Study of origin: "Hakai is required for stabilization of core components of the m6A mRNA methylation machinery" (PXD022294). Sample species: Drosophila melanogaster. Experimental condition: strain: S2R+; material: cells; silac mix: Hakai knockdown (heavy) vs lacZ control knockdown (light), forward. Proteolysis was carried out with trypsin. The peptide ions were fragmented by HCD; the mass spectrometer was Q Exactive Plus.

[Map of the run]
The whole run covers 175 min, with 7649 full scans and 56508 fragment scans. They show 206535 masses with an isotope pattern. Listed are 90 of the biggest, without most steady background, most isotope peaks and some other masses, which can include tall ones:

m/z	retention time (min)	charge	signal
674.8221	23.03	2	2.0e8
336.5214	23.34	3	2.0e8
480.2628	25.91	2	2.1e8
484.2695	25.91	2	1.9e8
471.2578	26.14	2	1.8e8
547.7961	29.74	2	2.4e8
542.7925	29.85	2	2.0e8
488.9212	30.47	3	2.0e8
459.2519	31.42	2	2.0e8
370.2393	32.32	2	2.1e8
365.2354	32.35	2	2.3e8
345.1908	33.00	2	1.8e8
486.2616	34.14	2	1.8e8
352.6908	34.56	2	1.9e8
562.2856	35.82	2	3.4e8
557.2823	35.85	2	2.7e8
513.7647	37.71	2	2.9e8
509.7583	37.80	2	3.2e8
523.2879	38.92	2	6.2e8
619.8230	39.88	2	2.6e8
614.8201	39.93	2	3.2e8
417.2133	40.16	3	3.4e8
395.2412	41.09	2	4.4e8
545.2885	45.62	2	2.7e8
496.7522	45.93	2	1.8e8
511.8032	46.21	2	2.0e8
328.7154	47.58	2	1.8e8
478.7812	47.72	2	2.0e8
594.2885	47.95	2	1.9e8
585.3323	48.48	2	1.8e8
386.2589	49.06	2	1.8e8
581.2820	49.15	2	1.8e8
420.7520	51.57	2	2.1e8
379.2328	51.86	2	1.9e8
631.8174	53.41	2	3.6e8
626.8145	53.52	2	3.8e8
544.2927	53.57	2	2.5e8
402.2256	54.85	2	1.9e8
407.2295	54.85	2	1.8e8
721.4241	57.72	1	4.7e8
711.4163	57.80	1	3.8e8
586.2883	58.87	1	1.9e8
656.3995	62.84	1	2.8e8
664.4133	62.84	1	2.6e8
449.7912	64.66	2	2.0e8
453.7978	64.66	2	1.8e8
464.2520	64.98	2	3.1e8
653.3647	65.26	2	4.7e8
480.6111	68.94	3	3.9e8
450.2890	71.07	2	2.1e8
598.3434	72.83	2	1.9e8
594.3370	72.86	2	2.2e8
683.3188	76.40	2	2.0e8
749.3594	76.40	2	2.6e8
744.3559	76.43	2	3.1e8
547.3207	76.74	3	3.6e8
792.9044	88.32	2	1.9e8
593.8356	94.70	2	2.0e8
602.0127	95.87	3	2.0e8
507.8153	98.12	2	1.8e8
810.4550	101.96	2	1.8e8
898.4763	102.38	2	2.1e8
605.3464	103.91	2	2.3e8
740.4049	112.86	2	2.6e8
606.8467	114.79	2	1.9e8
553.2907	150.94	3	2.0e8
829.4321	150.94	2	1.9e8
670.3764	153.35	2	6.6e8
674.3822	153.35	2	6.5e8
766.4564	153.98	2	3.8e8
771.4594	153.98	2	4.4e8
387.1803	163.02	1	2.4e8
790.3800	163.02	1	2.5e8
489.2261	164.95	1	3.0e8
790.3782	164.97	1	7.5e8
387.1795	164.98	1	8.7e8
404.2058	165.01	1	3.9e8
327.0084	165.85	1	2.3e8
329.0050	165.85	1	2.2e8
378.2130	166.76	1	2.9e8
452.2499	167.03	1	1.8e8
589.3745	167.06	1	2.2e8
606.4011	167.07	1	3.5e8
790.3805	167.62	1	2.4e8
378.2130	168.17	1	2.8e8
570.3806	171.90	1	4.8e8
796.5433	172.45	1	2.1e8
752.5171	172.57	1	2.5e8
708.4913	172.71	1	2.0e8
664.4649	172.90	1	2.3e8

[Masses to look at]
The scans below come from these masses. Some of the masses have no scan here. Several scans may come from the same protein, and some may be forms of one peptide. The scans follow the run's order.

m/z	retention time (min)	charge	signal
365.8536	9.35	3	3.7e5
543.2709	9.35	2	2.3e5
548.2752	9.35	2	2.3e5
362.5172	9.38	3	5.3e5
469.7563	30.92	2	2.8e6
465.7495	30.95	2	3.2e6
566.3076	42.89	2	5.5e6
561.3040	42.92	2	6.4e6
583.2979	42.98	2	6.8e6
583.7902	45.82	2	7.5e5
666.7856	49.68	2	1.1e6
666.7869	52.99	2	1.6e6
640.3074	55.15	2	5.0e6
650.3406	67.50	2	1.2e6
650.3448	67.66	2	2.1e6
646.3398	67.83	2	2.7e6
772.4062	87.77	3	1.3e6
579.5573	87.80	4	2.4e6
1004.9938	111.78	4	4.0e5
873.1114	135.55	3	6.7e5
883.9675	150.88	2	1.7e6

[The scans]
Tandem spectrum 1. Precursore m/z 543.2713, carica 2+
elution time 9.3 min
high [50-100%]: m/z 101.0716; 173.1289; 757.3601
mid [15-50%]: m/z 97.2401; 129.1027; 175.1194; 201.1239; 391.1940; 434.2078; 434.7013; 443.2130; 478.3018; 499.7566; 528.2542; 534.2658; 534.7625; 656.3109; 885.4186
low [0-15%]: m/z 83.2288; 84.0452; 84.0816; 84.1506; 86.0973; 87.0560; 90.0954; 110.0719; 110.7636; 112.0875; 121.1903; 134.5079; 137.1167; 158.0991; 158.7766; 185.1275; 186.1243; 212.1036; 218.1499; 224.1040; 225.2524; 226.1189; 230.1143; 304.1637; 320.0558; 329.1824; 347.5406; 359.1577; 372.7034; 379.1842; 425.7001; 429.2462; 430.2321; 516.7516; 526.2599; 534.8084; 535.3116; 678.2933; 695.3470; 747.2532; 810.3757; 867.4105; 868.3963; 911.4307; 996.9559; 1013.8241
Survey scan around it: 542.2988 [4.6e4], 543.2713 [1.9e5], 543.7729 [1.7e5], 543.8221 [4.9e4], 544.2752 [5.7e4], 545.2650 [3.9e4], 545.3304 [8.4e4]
Best match: SLQTQHSER, 99%
Assignments: 84.05 (immonium E-H2O), 86.10 (immonium L/I), 101.07 (immonium Q), 110.07 (immonium H), 112.09 (immonium R-NH3), 173.13 (a2), 175.12 (y1), 201.12 (b2), 212.10 (int(QT-H2O)), 230.11 (int(QT)), 304.16 (y2), 329.18 (b3), 379.18 (y6++), 391.19 (y3), 430.23 (b4), 434.21 (y7-H2O++), 434.70 (y7-NH3++), 443.21 (y7++), 499.76 (y8++), 528.25 (y4), 534.27 (precursor-H2O++), 534.76 (precursor-NH3++), 656.31 (y5), 695.35 (b6), 757.36 (y6), 867.41 (y7-H2O), 868.40 (y7-NH3), 885.42 (y7), 911.43 (b8)

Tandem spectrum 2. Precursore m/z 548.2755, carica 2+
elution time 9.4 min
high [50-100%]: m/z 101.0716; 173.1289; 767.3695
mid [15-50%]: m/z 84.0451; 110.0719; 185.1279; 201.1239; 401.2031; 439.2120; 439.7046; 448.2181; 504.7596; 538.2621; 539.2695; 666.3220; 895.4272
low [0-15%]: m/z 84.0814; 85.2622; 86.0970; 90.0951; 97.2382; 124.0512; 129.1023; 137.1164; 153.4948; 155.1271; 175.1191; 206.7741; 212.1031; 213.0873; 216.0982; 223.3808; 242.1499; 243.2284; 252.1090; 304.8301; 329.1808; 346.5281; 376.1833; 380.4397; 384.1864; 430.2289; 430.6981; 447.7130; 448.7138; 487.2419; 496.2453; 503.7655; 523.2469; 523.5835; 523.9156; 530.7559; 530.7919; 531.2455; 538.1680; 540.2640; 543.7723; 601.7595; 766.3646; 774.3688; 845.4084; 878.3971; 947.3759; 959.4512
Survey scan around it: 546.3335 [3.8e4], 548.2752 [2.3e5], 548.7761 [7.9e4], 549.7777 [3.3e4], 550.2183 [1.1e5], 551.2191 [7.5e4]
Compared with scan 1, this peptide measures about 10.01 Da heavier. Recurring here: scan 1's b2, b3 and b4. Shifted by that mass: scan 1's y1 to 185.13, y3 to 401.20, y4 to 538.26, y5 to 666.32, y6 to 767.37.
Best match: SLQTQHSER[Label:13C(6)15N(4)], 99%
Assignments: 84.05 (immonium E-H2O), 86.10 (immonium L/I), 101.07 (immonium Q), 110.07 (immonium H), 173.13 (a2), 185.13 (y1), 201.12 (b2), 242.15 (int(LQ)), 329.18 (b3), 384.19 (y6++), 401.20 (y3), 430.23 (b4), 439.21 (y7-H2O++), 439.70 (y7-NH3++), 448.22 (y7++), 496.25 (y8-NH3++), 504.76 (y8++), 538.26 (y4), 539.27 (precursor-H2O++), 666.32 (y5), 767.37 (y6), 878.40 (y7-NH3), 895.43 (y7)

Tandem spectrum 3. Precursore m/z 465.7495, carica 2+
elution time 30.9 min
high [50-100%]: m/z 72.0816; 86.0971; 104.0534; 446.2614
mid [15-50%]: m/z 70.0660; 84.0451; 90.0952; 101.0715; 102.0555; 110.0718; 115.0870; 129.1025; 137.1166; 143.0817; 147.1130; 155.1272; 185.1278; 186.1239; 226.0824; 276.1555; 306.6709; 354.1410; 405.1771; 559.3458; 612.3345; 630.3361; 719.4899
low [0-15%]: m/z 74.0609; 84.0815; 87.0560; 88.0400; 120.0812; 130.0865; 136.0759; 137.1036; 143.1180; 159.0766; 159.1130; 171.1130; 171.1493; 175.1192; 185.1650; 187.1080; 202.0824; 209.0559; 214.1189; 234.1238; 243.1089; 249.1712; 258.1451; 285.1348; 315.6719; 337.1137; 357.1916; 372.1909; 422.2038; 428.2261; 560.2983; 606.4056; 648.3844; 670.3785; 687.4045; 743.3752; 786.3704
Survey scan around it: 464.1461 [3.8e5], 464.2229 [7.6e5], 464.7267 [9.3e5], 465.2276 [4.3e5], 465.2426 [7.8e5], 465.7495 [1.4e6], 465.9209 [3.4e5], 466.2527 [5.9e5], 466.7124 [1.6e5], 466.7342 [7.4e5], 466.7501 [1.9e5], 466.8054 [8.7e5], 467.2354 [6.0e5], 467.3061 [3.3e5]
Best match: ENQIGLEK, 99%
Assignments: 84.05 (immonium E-H2O), 84.08 (immonium K-NH3), 86.10 (immonium L/I), 87.06 (immonium N), 101.07 (immonium Q), 102.06 (a1), 129.10 (y1-H2O), 130.09 (y1-NH3), 147.11 (y1), 226.08 (b2-H2O), 258.15 (y2-H2O), 276.16 (y2), 354.14 (b3-H2O), 446.26 (y4), 559.35 (y5), 670.38 (y6-NH3), 687.40 (y6)

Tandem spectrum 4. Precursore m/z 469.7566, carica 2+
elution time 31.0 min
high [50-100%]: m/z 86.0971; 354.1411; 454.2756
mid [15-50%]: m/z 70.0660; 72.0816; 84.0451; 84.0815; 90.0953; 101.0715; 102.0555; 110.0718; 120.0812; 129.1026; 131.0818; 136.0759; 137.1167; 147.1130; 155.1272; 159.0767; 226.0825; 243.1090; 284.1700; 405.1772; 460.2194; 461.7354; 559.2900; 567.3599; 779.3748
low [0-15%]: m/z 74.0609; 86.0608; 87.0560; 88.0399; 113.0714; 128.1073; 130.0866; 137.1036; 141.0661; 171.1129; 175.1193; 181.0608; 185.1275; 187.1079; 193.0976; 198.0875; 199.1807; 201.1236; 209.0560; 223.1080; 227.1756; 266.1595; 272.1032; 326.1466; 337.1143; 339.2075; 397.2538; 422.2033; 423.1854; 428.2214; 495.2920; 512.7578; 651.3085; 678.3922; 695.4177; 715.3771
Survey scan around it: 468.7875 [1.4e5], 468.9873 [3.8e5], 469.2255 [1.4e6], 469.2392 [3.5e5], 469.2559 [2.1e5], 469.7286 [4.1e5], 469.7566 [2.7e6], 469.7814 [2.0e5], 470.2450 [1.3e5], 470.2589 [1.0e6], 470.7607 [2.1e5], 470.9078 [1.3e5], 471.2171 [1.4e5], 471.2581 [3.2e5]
Compared with scan 3, the neutral mass is about 8.01 Da heavier. Shifted by that mass: that scan's y1 to 155.13, y2 to 284.17, y4 to 454.28, y5 to 567.36, y6 to 695.42.
Best match: ENQIGLEK[Label:13C(6)15N(2)], 99%
Assignments: 84.05 (immonium E-H2O), 86.10 (immonium L/I), 87.06 (immonium N), 101.07 (immonium Q), 102.06 (a1), 137.12 (y1-H2O), 155.13 (y1), 226.08 (b2-H2O), 266.16 (y2-H2O), 284.17 (y2), 339.21 (y6-H2O++), 354.14 (b3-H2O), 397.25 (y3), 454.28 (y4), 567.36 (y5), 678.39 (y6-NH3), 695.42 (y6)

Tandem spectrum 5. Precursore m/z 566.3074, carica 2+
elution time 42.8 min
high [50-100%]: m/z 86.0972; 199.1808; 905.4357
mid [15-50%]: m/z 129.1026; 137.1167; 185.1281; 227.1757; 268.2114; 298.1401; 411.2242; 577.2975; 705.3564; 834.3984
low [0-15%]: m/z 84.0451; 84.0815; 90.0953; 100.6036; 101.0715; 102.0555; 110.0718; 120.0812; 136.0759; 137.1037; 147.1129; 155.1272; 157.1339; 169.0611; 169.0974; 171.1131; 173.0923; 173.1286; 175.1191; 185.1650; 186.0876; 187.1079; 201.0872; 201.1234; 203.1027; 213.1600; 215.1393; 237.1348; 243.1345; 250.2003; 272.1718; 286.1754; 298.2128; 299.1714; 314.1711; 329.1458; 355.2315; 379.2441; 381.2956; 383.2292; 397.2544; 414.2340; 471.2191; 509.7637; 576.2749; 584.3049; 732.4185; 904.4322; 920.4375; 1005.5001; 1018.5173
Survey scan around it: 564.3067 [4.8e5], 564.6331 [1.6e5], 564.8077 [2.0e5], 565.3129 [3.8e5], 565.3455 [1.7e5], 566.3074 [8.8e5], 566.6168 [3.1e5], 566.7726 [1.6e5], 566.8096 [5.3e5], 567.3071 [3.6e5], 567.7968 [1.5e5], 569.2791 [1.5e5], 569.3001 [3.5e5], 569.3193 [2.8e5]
Best match: LLAEQYQTR[Label:13C(6)15N(4)], 99%
Assignments: 84.05 (immonium E-H2O), 86.10 (immonium L/I), 101.07 (immonium Q), 102.06 (immonium E), 136.08 (immonium Y), 173.09 (int(AE-CO)), 185.13 (y1), 199.18 (a2), 201.09 (int(AE)), 227.18 (b2), 286.18 (y2), 298.21 (b3), 314.17 (int(LAE)), 329.15 (int(AEQ)), 414.23 (y3), 509.76 (y8++), 577.30 (y4), 705.36 (y5), 834.40 (y6), 905.44 (y7), 1018.52 (y8)

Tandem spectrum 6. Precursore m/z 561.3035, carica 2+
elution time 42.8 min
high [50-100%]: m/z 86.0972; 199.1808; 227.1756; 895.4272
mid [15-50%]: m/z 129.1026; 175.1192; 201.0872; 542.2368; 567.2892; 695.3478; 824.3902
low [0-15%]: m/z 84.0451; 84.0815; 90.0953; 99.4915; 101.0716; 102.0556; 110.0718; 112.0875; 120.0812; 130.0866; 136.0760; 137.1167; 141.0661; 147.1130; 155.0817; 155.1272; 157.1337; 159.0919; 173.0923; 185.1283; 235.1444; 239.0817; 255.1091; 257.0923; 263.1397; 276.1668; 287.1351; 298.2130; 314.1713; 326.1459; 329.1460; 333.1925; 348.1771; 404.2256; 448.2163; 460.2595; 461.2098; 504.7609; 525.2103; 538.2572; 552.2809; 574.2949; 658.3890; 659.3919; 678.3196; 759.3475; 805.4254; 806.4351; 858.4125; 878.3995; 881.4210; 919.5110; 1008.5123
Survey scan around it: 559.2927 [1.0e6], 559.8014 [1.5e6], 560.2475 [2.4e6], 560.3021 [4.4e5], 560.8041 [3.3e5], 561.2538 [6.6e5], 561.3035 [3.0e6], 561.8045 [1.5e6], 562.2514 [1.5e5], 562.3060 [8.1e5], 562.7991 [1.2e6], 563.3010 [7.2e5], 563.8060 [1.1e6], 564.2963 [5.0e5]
Against scan 5, this peptide measures about 10.01 Da lighter. Shared peaks include that scan's b2 and b3. Moved by the same mass: that scan's y1 to 175.12, y2 to 276.17, y3 to 404.23, y4 to 567.29, y5 to 695.35.
Best match: LLAEQYQTR, 99%
Assignments: 84.05 (immonium E-H2O), 86.10 (immonium L/I), 101.07 (immonium Q), 102.06 (immonium E), 112.09 (immonium R-NH3), 136.08 (immonium Y), 157.13 (int(LA-CO)), 175.12 (y1), 185.13 (int(LA)), 199.18 (a2), 227.18 (b2), 276.17 (y2), 298.21 (b3), 329.15 (int(AEQ)), 348.18 (y5++), 404.23 (y3), 448.22 (y7++), 504.76 (y8++), 567.29 (y4), 678.32 (y5-NH3), 695.35 (y5), 824.39 (y6), 878.40 (y7-NH3), 895.43 (y7), 1008.51 (y8)
Probably co-isolated: AEIM[Oxidation]LQQAAK/2 at m/z 559.80, with 147.11 (y1), 201.09 (b2), 314.17 (b3), 461.21 (b4), 574.29 (b5), 658.39 (y6), 805.43 (y7)

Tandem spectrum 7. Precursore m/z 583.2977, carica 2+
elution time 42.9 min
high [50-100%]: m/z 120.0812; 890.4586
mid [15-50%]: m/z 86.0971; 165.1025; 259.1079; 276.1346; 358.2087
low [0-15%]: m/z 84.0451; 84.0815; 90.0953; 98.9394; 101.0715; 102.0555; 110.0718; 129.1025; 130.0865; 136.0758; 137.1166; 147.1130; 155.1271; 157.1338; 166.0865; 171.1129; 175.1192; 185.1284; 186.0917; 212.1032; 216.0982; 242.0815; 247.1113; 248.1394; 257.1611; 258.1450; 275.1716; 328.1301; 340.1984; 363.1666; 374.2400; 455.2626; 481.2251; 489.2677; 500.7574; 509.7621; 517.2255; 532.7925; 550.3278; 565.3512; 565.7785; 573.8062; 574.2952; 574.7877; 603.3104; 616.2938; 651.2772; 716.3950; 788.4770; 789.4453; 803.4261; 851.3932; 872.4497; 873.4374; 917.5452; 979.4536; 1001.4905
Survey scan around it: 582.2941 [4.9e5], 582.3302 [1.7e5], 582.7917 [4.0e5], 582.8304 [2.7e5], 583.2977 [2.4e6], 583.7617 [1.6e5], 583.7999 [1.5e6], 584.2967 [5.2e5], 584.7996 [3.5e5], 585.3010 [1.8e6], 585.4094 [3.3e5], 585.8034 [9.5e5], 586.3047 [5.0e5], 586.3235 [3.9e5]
Best match: FQSSLNDVQK, 99%
Assignments: 84.05 (immonium Q-NH3), 84.08 (immonium K-NH3), 86.10 (immonium L/I), 101.07 (immonium Q), 120.08 (immonium F), 129.10 (y1-H2O), 130.09 (y1-NH3), 147.11 (y1), 216.10 (int(QS)), 248.14 (a2), 257.16 (y2-H2O), 258.15 (y2-NH3), 259.11 (b2-NH3), 275.17 (y2), 276.13 (b2), 363.17 (b3), 374.24 (y3), 489.27 (y4), 500.76 (y9-H2O++), 509.76 (y9++), 574.30 (precursor-H2O++), 574.79 (precursor-NH3++), 603.31 (y5), 716.40 (y6), 803.43 (y7), 872.45 (y8-H2O), 873.44 (y8-NH3), 890.46 (y8), 1001.49 (y9-NH3)

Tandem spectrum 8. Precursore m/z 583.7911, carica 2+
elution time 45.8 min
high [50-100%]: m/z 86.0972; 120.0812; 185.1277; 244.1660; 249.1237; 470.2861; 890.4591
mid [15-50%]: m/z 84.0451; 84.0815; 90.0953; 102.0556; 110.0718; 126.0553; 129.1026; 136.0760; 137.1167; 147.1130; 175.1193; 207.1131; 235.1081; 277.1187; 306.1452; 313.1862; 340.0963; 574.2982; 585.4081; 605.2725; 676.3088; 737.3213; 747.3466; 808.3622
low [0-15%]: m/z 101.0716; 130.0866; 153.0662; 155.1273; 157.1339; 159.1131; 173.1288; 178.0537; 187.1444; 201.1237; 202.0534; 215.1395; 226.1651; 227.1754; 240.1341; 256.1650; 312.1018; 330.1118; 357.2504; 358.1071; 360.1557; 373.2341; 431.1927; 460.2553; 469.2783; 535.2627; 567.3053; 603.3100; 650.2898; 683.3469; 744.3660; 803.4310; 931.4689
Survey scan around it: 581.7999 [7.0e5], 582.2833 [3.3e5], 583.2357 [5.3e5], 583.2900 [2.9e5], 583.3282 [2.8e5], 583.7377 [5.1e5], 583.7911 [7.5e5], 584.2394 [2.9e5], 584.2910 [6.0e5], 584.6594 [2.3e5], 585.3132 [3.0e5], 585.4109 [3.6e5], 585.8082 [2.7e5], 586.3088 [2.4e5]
Compared with scan 7, the neutral mass is about 0.99 Da heavier. Shared peaks include that scan's y1, y5, y7 and y8. Moved by the same mass: that scan's b2 to 277.12.
Best match: FQ[Deamidated]SSLNDVQK, 55%; alternatively YAALAAPM[Oxidation]GER via the M+1 peak, 5%
More than one sequence is compatible with the scan.
Assignments (first sequence): 84.05 (immonium Q-NH3), 84.08 (immonium K-NH3), 86.10 (immonium L/I), 101.07 (immonium Q), 120.08 (immonium F), 129.10 (y1-H2O), 130.09 (y1-NH3), 147.11 (y1), 249.12 (a2), 277.12 (b2), 603.31 (y5), 803.43 (y7), 890.46 (y8)

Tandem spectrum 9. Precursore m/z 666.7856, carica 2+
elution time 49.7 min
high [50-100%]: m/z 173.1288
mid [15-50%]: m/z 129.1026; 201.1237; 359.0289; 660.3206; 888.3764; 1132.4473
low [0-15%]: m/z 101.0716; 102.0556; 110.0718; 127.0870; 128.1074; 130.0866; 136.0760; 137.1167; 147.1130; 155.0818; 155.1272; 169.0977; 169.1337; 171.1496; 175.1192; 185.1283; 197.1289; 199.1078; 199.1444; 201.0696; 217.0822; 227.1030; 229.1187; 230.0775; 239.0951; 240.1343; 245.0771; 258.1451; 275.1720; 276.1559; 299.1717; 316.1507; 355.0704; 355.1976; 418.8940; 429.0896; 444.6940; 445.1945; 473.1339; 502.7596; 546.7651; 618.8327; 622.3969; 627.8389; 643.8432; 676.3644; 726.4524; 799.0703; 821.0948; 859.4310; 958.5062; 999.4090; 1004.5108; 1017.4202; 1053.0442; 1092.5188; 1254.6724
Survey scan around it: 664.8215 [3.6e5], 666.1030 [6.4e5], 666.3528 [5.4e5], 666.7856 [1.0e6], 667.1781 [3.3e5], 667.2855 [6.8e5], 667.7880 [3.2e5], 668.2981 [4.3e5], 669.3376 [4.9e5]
Best match: SLDEC[Nethylmaleimide]PSAEEK, 99%
Assignments: 102.06 (immonium E), 129.10 (y1-H2O), 130.09 (y1-NH3), 147.11 (y1), 173.13 (a2), 201.12 (b2), 217.08 (int(DE-CO)), 229.12 (int(LD)), 245.08 (int(DE)), 258.15 (y2-H2O), 276.16 (y2), 316.15 (b3), 444.69 (y7++), 445.19 (b4), 473.13 (int(DEC[Nethylmaleimide])), 660.32 (y6), 888.38 (y7), 999.41 (y8-H2O), 1017.42 (y8), 1132.45 (y9)

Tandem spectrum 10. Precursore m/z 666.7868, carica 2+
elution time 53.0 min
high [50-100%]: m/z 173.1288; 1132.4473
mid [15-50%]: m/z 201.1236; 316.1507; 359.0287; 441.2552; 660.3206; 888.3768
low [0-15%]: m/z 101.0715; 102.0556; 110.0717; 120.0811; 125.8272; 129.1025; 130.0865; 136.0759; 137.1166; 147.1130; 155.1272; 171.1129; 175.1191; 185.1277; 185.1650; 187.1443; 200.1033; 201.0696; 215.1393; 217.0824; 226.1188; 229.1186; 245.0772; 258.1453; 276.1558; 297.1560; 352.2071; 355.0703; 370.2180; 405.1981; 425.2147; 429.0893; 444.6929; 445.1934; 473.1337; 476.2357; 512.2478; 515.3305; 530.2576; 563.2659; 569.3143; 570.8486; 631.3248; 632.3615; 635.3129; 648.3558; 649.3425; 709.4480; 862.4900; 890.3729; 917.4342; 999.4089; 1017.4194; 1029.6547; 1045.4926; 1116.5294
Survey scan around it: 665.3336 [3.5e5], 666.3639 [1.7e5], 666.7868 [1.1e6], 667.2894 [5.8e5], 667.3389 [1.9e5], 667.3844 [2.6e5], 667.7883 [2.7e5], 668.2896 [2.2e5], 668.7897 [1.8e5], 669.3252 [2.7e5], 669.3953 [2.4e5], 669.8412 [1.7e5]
Same precursor as scan 9, but 3 min later. Recurring here: that scan's b4, y1, y2, y6, y7, y7++, y8 and y9.
Best match: SLDEC[Nethylmaleimide]PSAEEK, 99%
Assignments: 102.06 (immonium E), 129.10 (y1-H2O), 130.09 (y1-NH3), 147.11 (y1), 173.13 (a2), 201.12 (b2), 217.08 (int(DE-CO)), 229.12 (int(LD)), 245.08 (int(DE)), 258.15 (y2-H2O), 276.16 (y2), 316.15 (b3), 405.20 (y3), 444.69 (y7++), 445.19 (b4), 473.13 (int(DEC[Nethylmaleimide])), 476.24 (y4), 563.27 (y5), 660.32 (y6), 888.38 (y7), 999.41 (y8-H2O), 1017.42 (y8), 1132.45 (y9)

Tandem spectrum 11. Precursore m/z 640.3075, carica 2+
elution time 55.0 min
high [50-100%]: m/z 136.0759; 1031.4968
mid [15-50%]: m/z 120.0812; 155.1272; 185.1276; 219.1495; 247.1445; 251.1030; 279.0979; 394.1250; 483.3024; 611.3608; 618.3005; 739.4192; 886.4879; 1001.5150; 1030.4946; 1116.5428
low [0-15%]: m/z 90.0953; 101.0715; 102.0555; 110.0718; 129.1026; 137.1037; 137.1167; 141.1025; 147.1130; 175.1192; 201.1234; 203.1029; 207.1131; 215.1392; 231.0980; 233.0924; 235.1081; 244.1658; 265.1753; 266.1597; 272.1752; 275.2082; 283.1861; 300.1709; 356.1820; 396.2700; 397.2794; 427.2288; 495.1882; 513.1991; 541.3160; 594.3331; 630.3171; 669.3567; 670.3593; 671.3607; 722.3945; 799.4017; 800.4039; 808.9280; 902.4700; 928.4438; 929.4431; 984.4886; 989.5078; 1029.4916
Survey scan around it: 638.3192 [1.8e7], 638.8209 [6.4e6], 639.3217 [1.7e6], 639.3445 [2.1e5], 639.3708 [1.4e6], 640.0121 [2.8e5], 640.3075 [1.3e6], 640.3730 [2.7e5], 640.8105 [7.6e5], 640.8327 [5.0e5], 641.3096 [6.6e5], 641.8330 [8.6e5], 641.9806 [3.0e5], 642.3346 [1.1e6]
Best match: YDDFQQSLQK[Label:13C(6)15N(2)], 99%
Assignments: 101.07 (immonium Q), 120.08 (immonium F), 136.08 (immonium Y), 137.12 (y1-H2O), 155.13 (y1), 201.12 (int(SL)), 251.10 (a2), 265.18 (y2-H2O), 266.16 (y2-NH3), 279.10 (b2), 283.19 (y2), 394.13 (b3), 396.27 (y3), 483.30 (y4), 594.33 (y5-NH3), 611.36 (y5), 722.39 (y6-NH3), 739.42 (y6), 886.49 (y7), 984.49 (y8-NH3), 1001.52 (y8), 1116.54 (y9)

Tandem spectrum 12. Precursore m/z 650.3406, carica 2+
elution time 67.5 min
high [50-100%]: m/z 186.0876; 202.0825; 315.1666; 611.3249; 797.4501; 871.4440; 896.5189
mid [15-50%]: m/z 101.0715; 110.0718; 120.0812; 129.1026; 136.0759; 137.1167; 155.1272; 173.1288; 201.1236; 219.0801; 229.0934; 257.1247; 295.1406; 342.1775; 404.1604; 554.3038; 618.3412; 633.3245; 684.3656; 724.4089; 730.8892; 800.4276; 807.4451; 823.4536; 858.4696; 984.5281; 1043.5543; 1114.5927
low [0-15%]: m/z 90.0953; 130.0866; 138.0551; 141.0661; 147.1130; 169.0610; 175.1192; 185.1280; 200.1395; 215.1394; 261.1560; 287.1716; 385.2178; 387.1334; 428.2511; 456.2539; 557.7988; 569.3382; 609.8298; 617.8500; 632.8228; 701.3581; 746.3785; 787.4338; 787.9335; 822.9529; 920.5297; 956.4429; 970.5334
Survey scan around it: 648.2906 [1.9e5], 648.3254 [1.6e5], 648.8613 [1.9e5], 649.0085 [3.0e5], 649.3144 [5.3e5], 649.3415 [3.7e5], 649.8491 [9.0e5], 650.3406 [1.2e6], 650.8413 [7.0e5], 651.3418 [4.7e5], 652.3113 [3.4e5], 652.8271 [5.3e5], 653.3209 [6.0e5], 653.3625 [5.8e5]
Best match: ANAM[Oxidation]VIDLATEK[Label:13C(6)15N(2)], 99%
Assignments: 137.12 (y1-H2O), 155.13 (y1), 169.06 (b2-NH3), 186.09 (b2), 257.12 (b3), 385.22 (y3), 387.13 (b4-NH3), 404.16 (b4), 456.25 (y4), 557.80 (y10++), 569.34 (y5), 618.34 (precursor-CH4SO++), 684.37 (y6), 797.45 (y7), 896.52 (y8), 1043.55 (y9), 1114.59 (y10)

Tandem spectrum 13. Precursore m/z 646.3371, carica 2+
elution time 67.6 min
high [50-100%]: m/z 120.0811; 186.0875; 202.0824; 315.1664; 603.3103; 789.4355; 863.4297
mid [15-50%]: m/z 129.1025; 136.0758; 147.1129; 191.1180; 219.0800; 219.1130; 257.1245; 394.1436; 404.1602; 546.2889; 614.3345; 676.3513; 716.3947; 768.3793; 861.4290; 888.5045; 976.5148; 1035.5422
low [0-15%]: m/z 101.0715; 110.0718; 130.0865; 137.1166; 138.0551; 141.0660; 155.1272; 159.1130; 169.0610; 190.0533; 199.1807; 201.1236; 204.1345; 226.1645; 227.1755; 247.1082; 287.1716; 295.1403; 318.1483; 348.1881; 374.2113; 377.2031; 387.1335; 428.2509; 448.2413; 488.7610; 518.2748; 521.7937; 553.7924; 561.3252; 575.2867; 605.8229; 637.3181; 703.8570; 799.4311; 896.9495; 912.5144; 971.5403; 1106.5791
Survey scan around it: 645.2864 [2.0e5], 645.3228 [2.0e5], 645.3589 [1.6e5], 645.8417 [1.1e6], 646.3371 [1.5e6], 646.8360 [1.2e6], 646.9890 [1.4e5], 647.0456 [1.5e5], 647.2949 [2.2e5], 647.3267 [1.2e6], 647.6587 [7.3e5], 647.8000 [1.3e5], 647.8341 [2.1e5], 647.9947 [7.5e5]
Compared with scan 12, the neutral mass is about 8.01 Da lighter. The peaks in common include scan 12's b2, b3 and b4. Moved by the same mass: that scan's y3 to 377.20, y4 to 448.24, y5 to 561.33, y6 to 676.35, y7 to 789.44.
Best match: ANAM[Oxidation]VIDLATEK, 90%
Assignments: 129.10 (y1-H2O), 130.09 (y1-NH3), 147.11 (y1), 169.06 (b2-NH3), 186.09 (b2), 257.12 (b3), 318.15 (int(AM[Oxidation]V)), 377.20 (y3), 387.13 (b4-NH3), 404.16 (b4), 448.24 (y4), 518.27 (y9++), 521.79 (y10-CH4SO++), 553.79 (y10++), 561.33 (y5), 614.33 (precursor-CH4SO++), 676.35 (y6), 789.44 (y7), 888.50 (y8), 971.54 (y9-CH4SO), 1035.54 (y9), 1106.58 (y10)

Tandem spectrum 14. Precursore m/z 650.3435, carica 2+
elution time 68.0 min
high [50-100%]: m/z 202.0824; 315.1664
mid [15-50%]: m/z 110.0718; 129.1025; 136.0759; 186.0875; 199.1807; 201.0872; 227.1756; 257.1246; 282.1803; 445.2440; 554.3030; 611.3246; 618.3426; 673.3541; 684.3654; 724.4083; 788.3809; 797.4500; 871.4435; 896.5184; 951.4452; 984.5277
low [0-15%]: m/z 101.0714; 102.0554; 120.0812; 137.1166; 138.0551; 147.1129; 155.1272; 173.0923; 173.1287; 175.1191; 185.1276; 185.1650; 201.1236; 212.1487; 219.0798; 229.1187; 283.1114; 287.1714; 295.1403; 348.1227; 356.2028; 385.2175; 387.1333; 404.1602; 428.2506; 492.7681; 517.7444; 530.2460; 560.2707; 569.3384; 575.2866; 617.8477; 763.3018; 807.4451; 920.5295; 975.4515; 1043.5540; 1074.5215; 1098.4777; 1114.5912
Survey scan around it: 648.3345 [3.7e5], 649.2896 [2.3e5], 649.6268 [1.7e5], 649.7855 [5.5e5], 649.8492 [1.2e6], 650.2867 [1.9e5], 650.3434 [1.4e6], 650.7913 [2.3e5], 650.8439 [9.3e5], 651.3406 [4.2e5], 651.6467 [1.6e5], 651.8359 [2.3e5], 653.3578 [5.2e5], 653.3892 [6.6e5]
The same precursor as scan 12 and at about the same time. The peaks in common include that scan's y1, y3, y5, y6, y7, y8, y9 and y10.
Best match: ANAM[Oxidation]VIDLATEK[Label:13C(6)15N(2)], 99%
Assignments: 102.06 (immonium E), 137.12 (y1-H2O), 155.13 (y1), 186.09 (b2), 257.12 (b3), 385.22 (y3), 387.13 (b4-NH3), 404.16 (b4), 569.34 (y5), 618.34 (precursor-CH4SO++), 684.37 (y6), 797.45 (y7), 896.52 (y8), 1043.55 (y9), 1114.59 (y10)

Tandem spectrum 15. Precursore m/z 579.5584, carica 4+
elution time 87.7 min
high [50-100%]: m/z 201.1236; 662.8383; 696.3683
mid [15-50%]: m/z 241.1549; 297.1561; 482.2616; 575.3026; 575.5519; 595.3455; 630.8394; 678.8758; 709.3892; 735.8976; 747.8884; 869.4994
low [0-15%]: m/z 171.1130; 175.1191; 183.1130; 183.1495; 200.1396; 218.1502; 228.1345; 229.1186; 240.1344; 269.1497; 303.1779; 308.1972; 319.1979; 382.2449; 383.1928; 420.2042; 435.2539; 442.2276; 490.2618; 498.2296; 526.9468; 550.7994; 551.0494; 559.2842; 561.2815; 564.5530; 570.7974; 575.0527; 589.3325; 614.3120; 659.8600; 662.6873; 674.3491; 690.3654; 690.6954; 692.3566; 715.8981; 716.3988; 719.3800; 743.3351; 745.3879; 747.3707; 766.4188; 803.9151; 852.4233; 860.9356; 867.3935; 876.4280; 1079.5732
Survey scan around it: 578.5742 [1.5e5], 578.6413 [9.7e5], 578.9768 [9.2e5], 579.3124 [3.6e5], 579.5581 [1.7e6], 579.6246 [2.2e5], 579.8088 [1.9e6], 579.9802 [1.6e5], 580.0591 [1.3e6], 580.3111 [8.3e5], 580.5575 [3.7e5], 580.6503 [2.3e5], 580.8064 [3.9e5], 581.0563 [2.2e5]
Best match: DLTDREHQLKEQLNIYTAK, 99%
Assignments: 200.14 (y2-H2O), 201.12 (a2), 218.15 (y2), 229.12 (b2), 319.20 (y3), 482.26 (y4), 498.23 (b8++), 550.80 (y18++++), 551.05 (y18++++ M+1), 575.05 (precursor-H2O++++), 575.30 (precursor-NH3++++), 575.55 (precursor-NH3++++ M+1), 595.35 (y5), 662.69 (y16+++), 692.36 (y6-NH3), 696.37 (y17+++), 709.39 (y6), 715.90 (y12-H2O++), 716.40 (y12-NH3++), 747.37 (b12++), 803.92 (b13++), 852.42 (b14-NH3++), 860.94 (b14++), 867.39 (b7), 1079.57 (y9)

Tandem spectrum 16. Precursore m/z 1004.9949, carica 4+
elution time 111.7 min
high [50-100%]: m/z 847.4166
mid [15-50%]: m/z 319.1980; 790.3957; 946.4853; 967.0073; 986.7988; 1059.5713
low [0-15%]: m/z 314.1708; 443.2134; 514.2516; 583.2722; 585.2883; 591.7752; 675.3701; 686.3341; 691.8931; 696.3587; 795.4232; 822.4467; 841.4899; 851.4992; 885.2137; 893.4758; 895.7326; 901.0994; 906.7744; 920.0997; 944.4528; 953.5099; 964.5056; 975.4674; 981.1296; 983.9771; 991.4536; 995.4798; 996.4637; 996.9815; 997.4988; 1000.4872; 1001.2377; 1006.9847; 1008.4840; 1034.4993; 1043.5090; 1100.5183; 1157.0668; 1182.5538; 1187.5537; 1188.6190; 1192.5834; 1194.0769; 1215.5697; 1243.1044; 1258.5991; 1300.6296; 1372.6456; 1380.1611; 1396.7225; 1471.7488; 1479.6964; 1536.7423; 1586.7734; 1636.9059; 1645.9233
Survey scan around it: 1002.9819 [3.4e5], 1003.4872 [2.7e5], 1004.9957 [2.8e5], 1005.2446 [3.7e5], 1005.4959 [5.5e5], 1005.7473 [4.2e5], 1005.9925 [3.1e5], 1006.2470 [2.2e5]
Best match: AELEAAGDASNVKNEKEQTVDIATDTQELVGDGDAITAK, 90%
Assignments: 314.17 (b3), 319.20 (y3), 443.21 (b4), 514.25 (b5), 585.29 (b6), 675.37 (y7), 790.40 (y8), 847.42 (y9), 901.10 (b26+++), 946.49 (y10), 986.80 (b28+++), 1000.49 (precursor-H2O++++), 1034.50 (b20-NH3++), 1059.57 (y11), 1100.52 (b21++), 1157.07 (b22++), 1188.62 (y12), 1192.58 (b23++), 1243.10 (b24++), 1300.63 (b25++), 1479.70 (b28++), 1586.77 (y30-NH3++)

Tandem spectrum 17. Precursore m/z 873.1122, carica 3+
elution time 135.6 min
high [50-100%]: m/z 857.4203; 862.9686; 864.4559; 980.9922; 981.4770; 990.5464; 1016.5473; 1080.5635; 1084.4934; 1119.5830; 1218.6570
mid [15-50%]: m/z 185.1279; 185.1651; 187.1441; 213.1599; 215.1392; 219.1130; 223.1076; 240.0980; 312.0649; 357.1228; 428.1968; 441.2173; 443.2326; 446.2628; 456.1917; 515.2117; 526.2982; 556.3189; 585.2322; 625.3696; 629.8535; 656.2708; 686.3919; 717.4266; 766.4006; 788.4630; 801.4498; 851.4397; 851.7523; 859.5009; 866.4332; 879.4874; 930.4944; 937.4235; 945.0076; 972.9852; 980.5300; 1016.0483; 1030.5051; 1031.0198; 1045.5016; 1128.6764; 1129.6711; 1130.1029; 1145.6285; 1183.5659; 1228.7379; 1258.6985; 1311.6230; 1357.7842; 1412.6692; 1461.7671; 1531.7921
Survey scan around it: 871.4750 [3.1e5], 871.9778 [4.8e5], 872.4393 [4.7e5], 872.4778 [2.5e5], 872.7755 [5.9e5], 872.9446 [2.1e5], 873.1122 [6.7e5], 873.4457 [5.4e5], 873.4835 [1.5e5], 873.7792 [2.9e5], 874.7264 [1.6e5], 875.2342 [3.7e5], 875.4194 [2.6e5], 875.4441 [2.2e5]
Best match: C[Nethylmaleimide]QVEAAMEKEILSKENQIGLEK via the M+2 peak, 99%
Assignments: 357.12 (b2), 428.20 (a3), 446.26 (y4), 456.19 (b3), 585.23 (b4), 629.85 (y11++), 656.27 (b5), 686.39 (y12++), 801.45 (y7), 866.43 (precursor-H2O+++), 879.49 (y15++), 930.49 (y8), 945.01 (y16++), 980.53 (y17++), 1016.05 (y18++), 1016.55 (y18++ M+1), 1080.56 (y19++), 1130.10 (y20++), 1145.63 (y10), 1258.70 (y11)

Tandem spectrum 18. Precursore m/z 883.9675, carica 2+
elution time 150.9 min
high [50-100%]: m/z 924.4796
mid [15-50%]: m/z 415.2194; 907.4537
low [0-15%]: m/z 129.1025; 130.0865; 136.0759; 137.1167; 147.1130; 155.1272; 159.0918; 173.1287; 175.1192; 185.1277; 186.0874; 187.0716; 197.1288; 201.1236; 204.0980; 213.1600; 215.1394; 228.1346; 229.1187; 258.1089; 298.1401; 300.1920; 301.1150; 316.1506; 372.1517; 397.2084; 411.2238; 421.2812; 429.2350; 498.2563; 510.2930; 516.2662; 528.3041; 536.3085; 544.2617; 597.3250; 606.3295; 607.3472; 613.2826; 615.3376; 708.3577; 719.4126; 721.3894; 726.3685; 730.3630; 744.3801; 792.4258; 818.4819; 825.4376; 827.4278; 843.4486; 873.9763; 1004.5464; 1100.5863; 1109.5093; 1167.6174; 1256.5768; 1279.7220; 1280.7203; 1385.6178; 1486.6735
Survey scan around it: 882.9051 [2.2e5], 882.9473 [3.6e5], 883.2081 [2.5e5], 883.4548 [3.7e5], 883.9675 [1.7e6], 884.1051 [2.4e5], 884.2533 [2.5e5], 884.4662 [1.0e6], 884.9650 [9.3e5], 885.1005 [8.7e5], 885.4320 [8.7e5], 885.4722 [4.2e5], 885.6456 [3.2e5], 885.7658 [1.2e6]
Best match: SLVDISEVPPLIDANAN, 99%
Assignments: 173.13 (a2), 186.09 (y2-H2O), 187.07 (y2-NH3), 197.13 (int(VP)), 201.12 (b2), 204.10 (y2), 213.16 (int(LV)), 229.12 (int(DI)), 298.14 (int(DIS-H2O)), 300.19 (b3), 301.12 (y3-NH3), 316.15 (int(DIS)), 372.15 (y4-NH3), 397.21 (b4-H2O), 415.22 (b4), 421.28 (int(PPLI)), 429.24 (int(ISEV)), 510.29 (b5-H2O), 528.30 (b5), 536.31 (int(PPLID)), 597.33 (b6-H2O), 607.35 (int(PPLIDA)), 615.34 (b6), 726.37 (b7-H2O), 744.38 (b7), 825.44 (b8-H2O), 827.43 (y8), 843.45 (b8), 907.45 (y9-NH3), 924.48 (y9)

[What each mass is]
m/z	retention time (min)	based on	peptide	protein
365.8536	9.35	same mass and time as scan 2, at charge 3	SLQTQHSER[Label:13C(6)15N(4)]	GH01188p (Q9VBL3)
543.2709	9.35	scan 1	SLQTQHSER	GH01188p (Q9VBL3)
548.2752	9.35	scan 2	SLQTQHSER[Label:13C(6)15N(4)]	GH01188p (Q9VBL3)
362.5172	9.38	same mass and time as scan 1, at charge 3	SLQTQHSER	GH01188p (Q9VBL3)
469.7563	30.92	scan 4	ENQIGLEK[Label:13C(6)15N(2)]	GH01188p (Q9VBL3)
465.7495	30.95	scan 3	ENQIGLEK	GH01188p (Q9VBL3)
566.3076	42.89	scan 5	LLAEQYQTR[Label:13C(6)15N(4)]	GH01188p (Q9VBL3)
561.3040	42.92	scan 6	LLAEQYQTR	GH01188p (Q9VBL3)
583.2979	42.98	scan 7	FQSSLNDVQK	GH01188p (Q9VBL3)
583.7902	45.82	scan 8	FQ[Deamidated]SSLNDVQK (uncertain)	GH01188p (Q9VBL3), if the peptide is right
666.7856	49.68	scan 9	SLDEC[Nethylmaleimide]PSAEEK	GH01188p (Q9VBL3)
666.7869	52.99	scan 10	SLDEC[Nethylmaleimide]PSAEEK	GH01188p (Q9VBL3)
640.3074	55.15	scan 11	YDDFQQSLQK[Label:13C(6)15N(2)]	GH01188p (Q9VBL3)
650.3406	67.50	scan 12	ANAM[Oxidation]VIDLATEK[Label:13C(6)15N(2)]	GH01188p (Q9VBL3)
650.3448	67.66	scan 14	ANAM[Oxidation]VIDLATEK[Label:13C(6)15N(2)]	GH01188p (Q9VBL3)
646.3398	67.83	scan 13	ANAM[Oxidation]VIDLATEK	GH01188p (Q9VBL3)
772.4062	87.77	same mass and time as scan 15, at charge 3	DLTDREHQLKEQLNIYTAK	GH01188p (Q9VBL3)
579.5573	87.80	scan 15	DLTDREHQLKEQLNIYTAK	GH01188p (Q9VBL3)
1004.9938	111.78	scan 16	AELEAAGDASNVKNEKEQTVDIATDTQELVGDGDAITAK	GH01188p (Q9VBL3)
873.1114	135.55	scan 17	C[Nethylmaleimide]QVEAAMEKEILSKENQIGLEK via the M+2 peak	GH01188p (Q9VBL3)
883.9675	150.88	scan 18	SLVDISEVPPLIDANAN	GH01188p (Q9VBL3)

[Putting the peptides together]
- Scans 1, 2, 3, 4, 5, 6, 7, 9, 10, 11, 12, 13, 14, 15, 16, 17 and 18: 11 peptides of GH01188p (Dmel\CG5886, Q9VBL3). These scans cover residues 28-38, 127-136, 161-169, 194-215, 225-253, 289-309 and 460-515 of its 515 residues. Scan 8 may belong here too.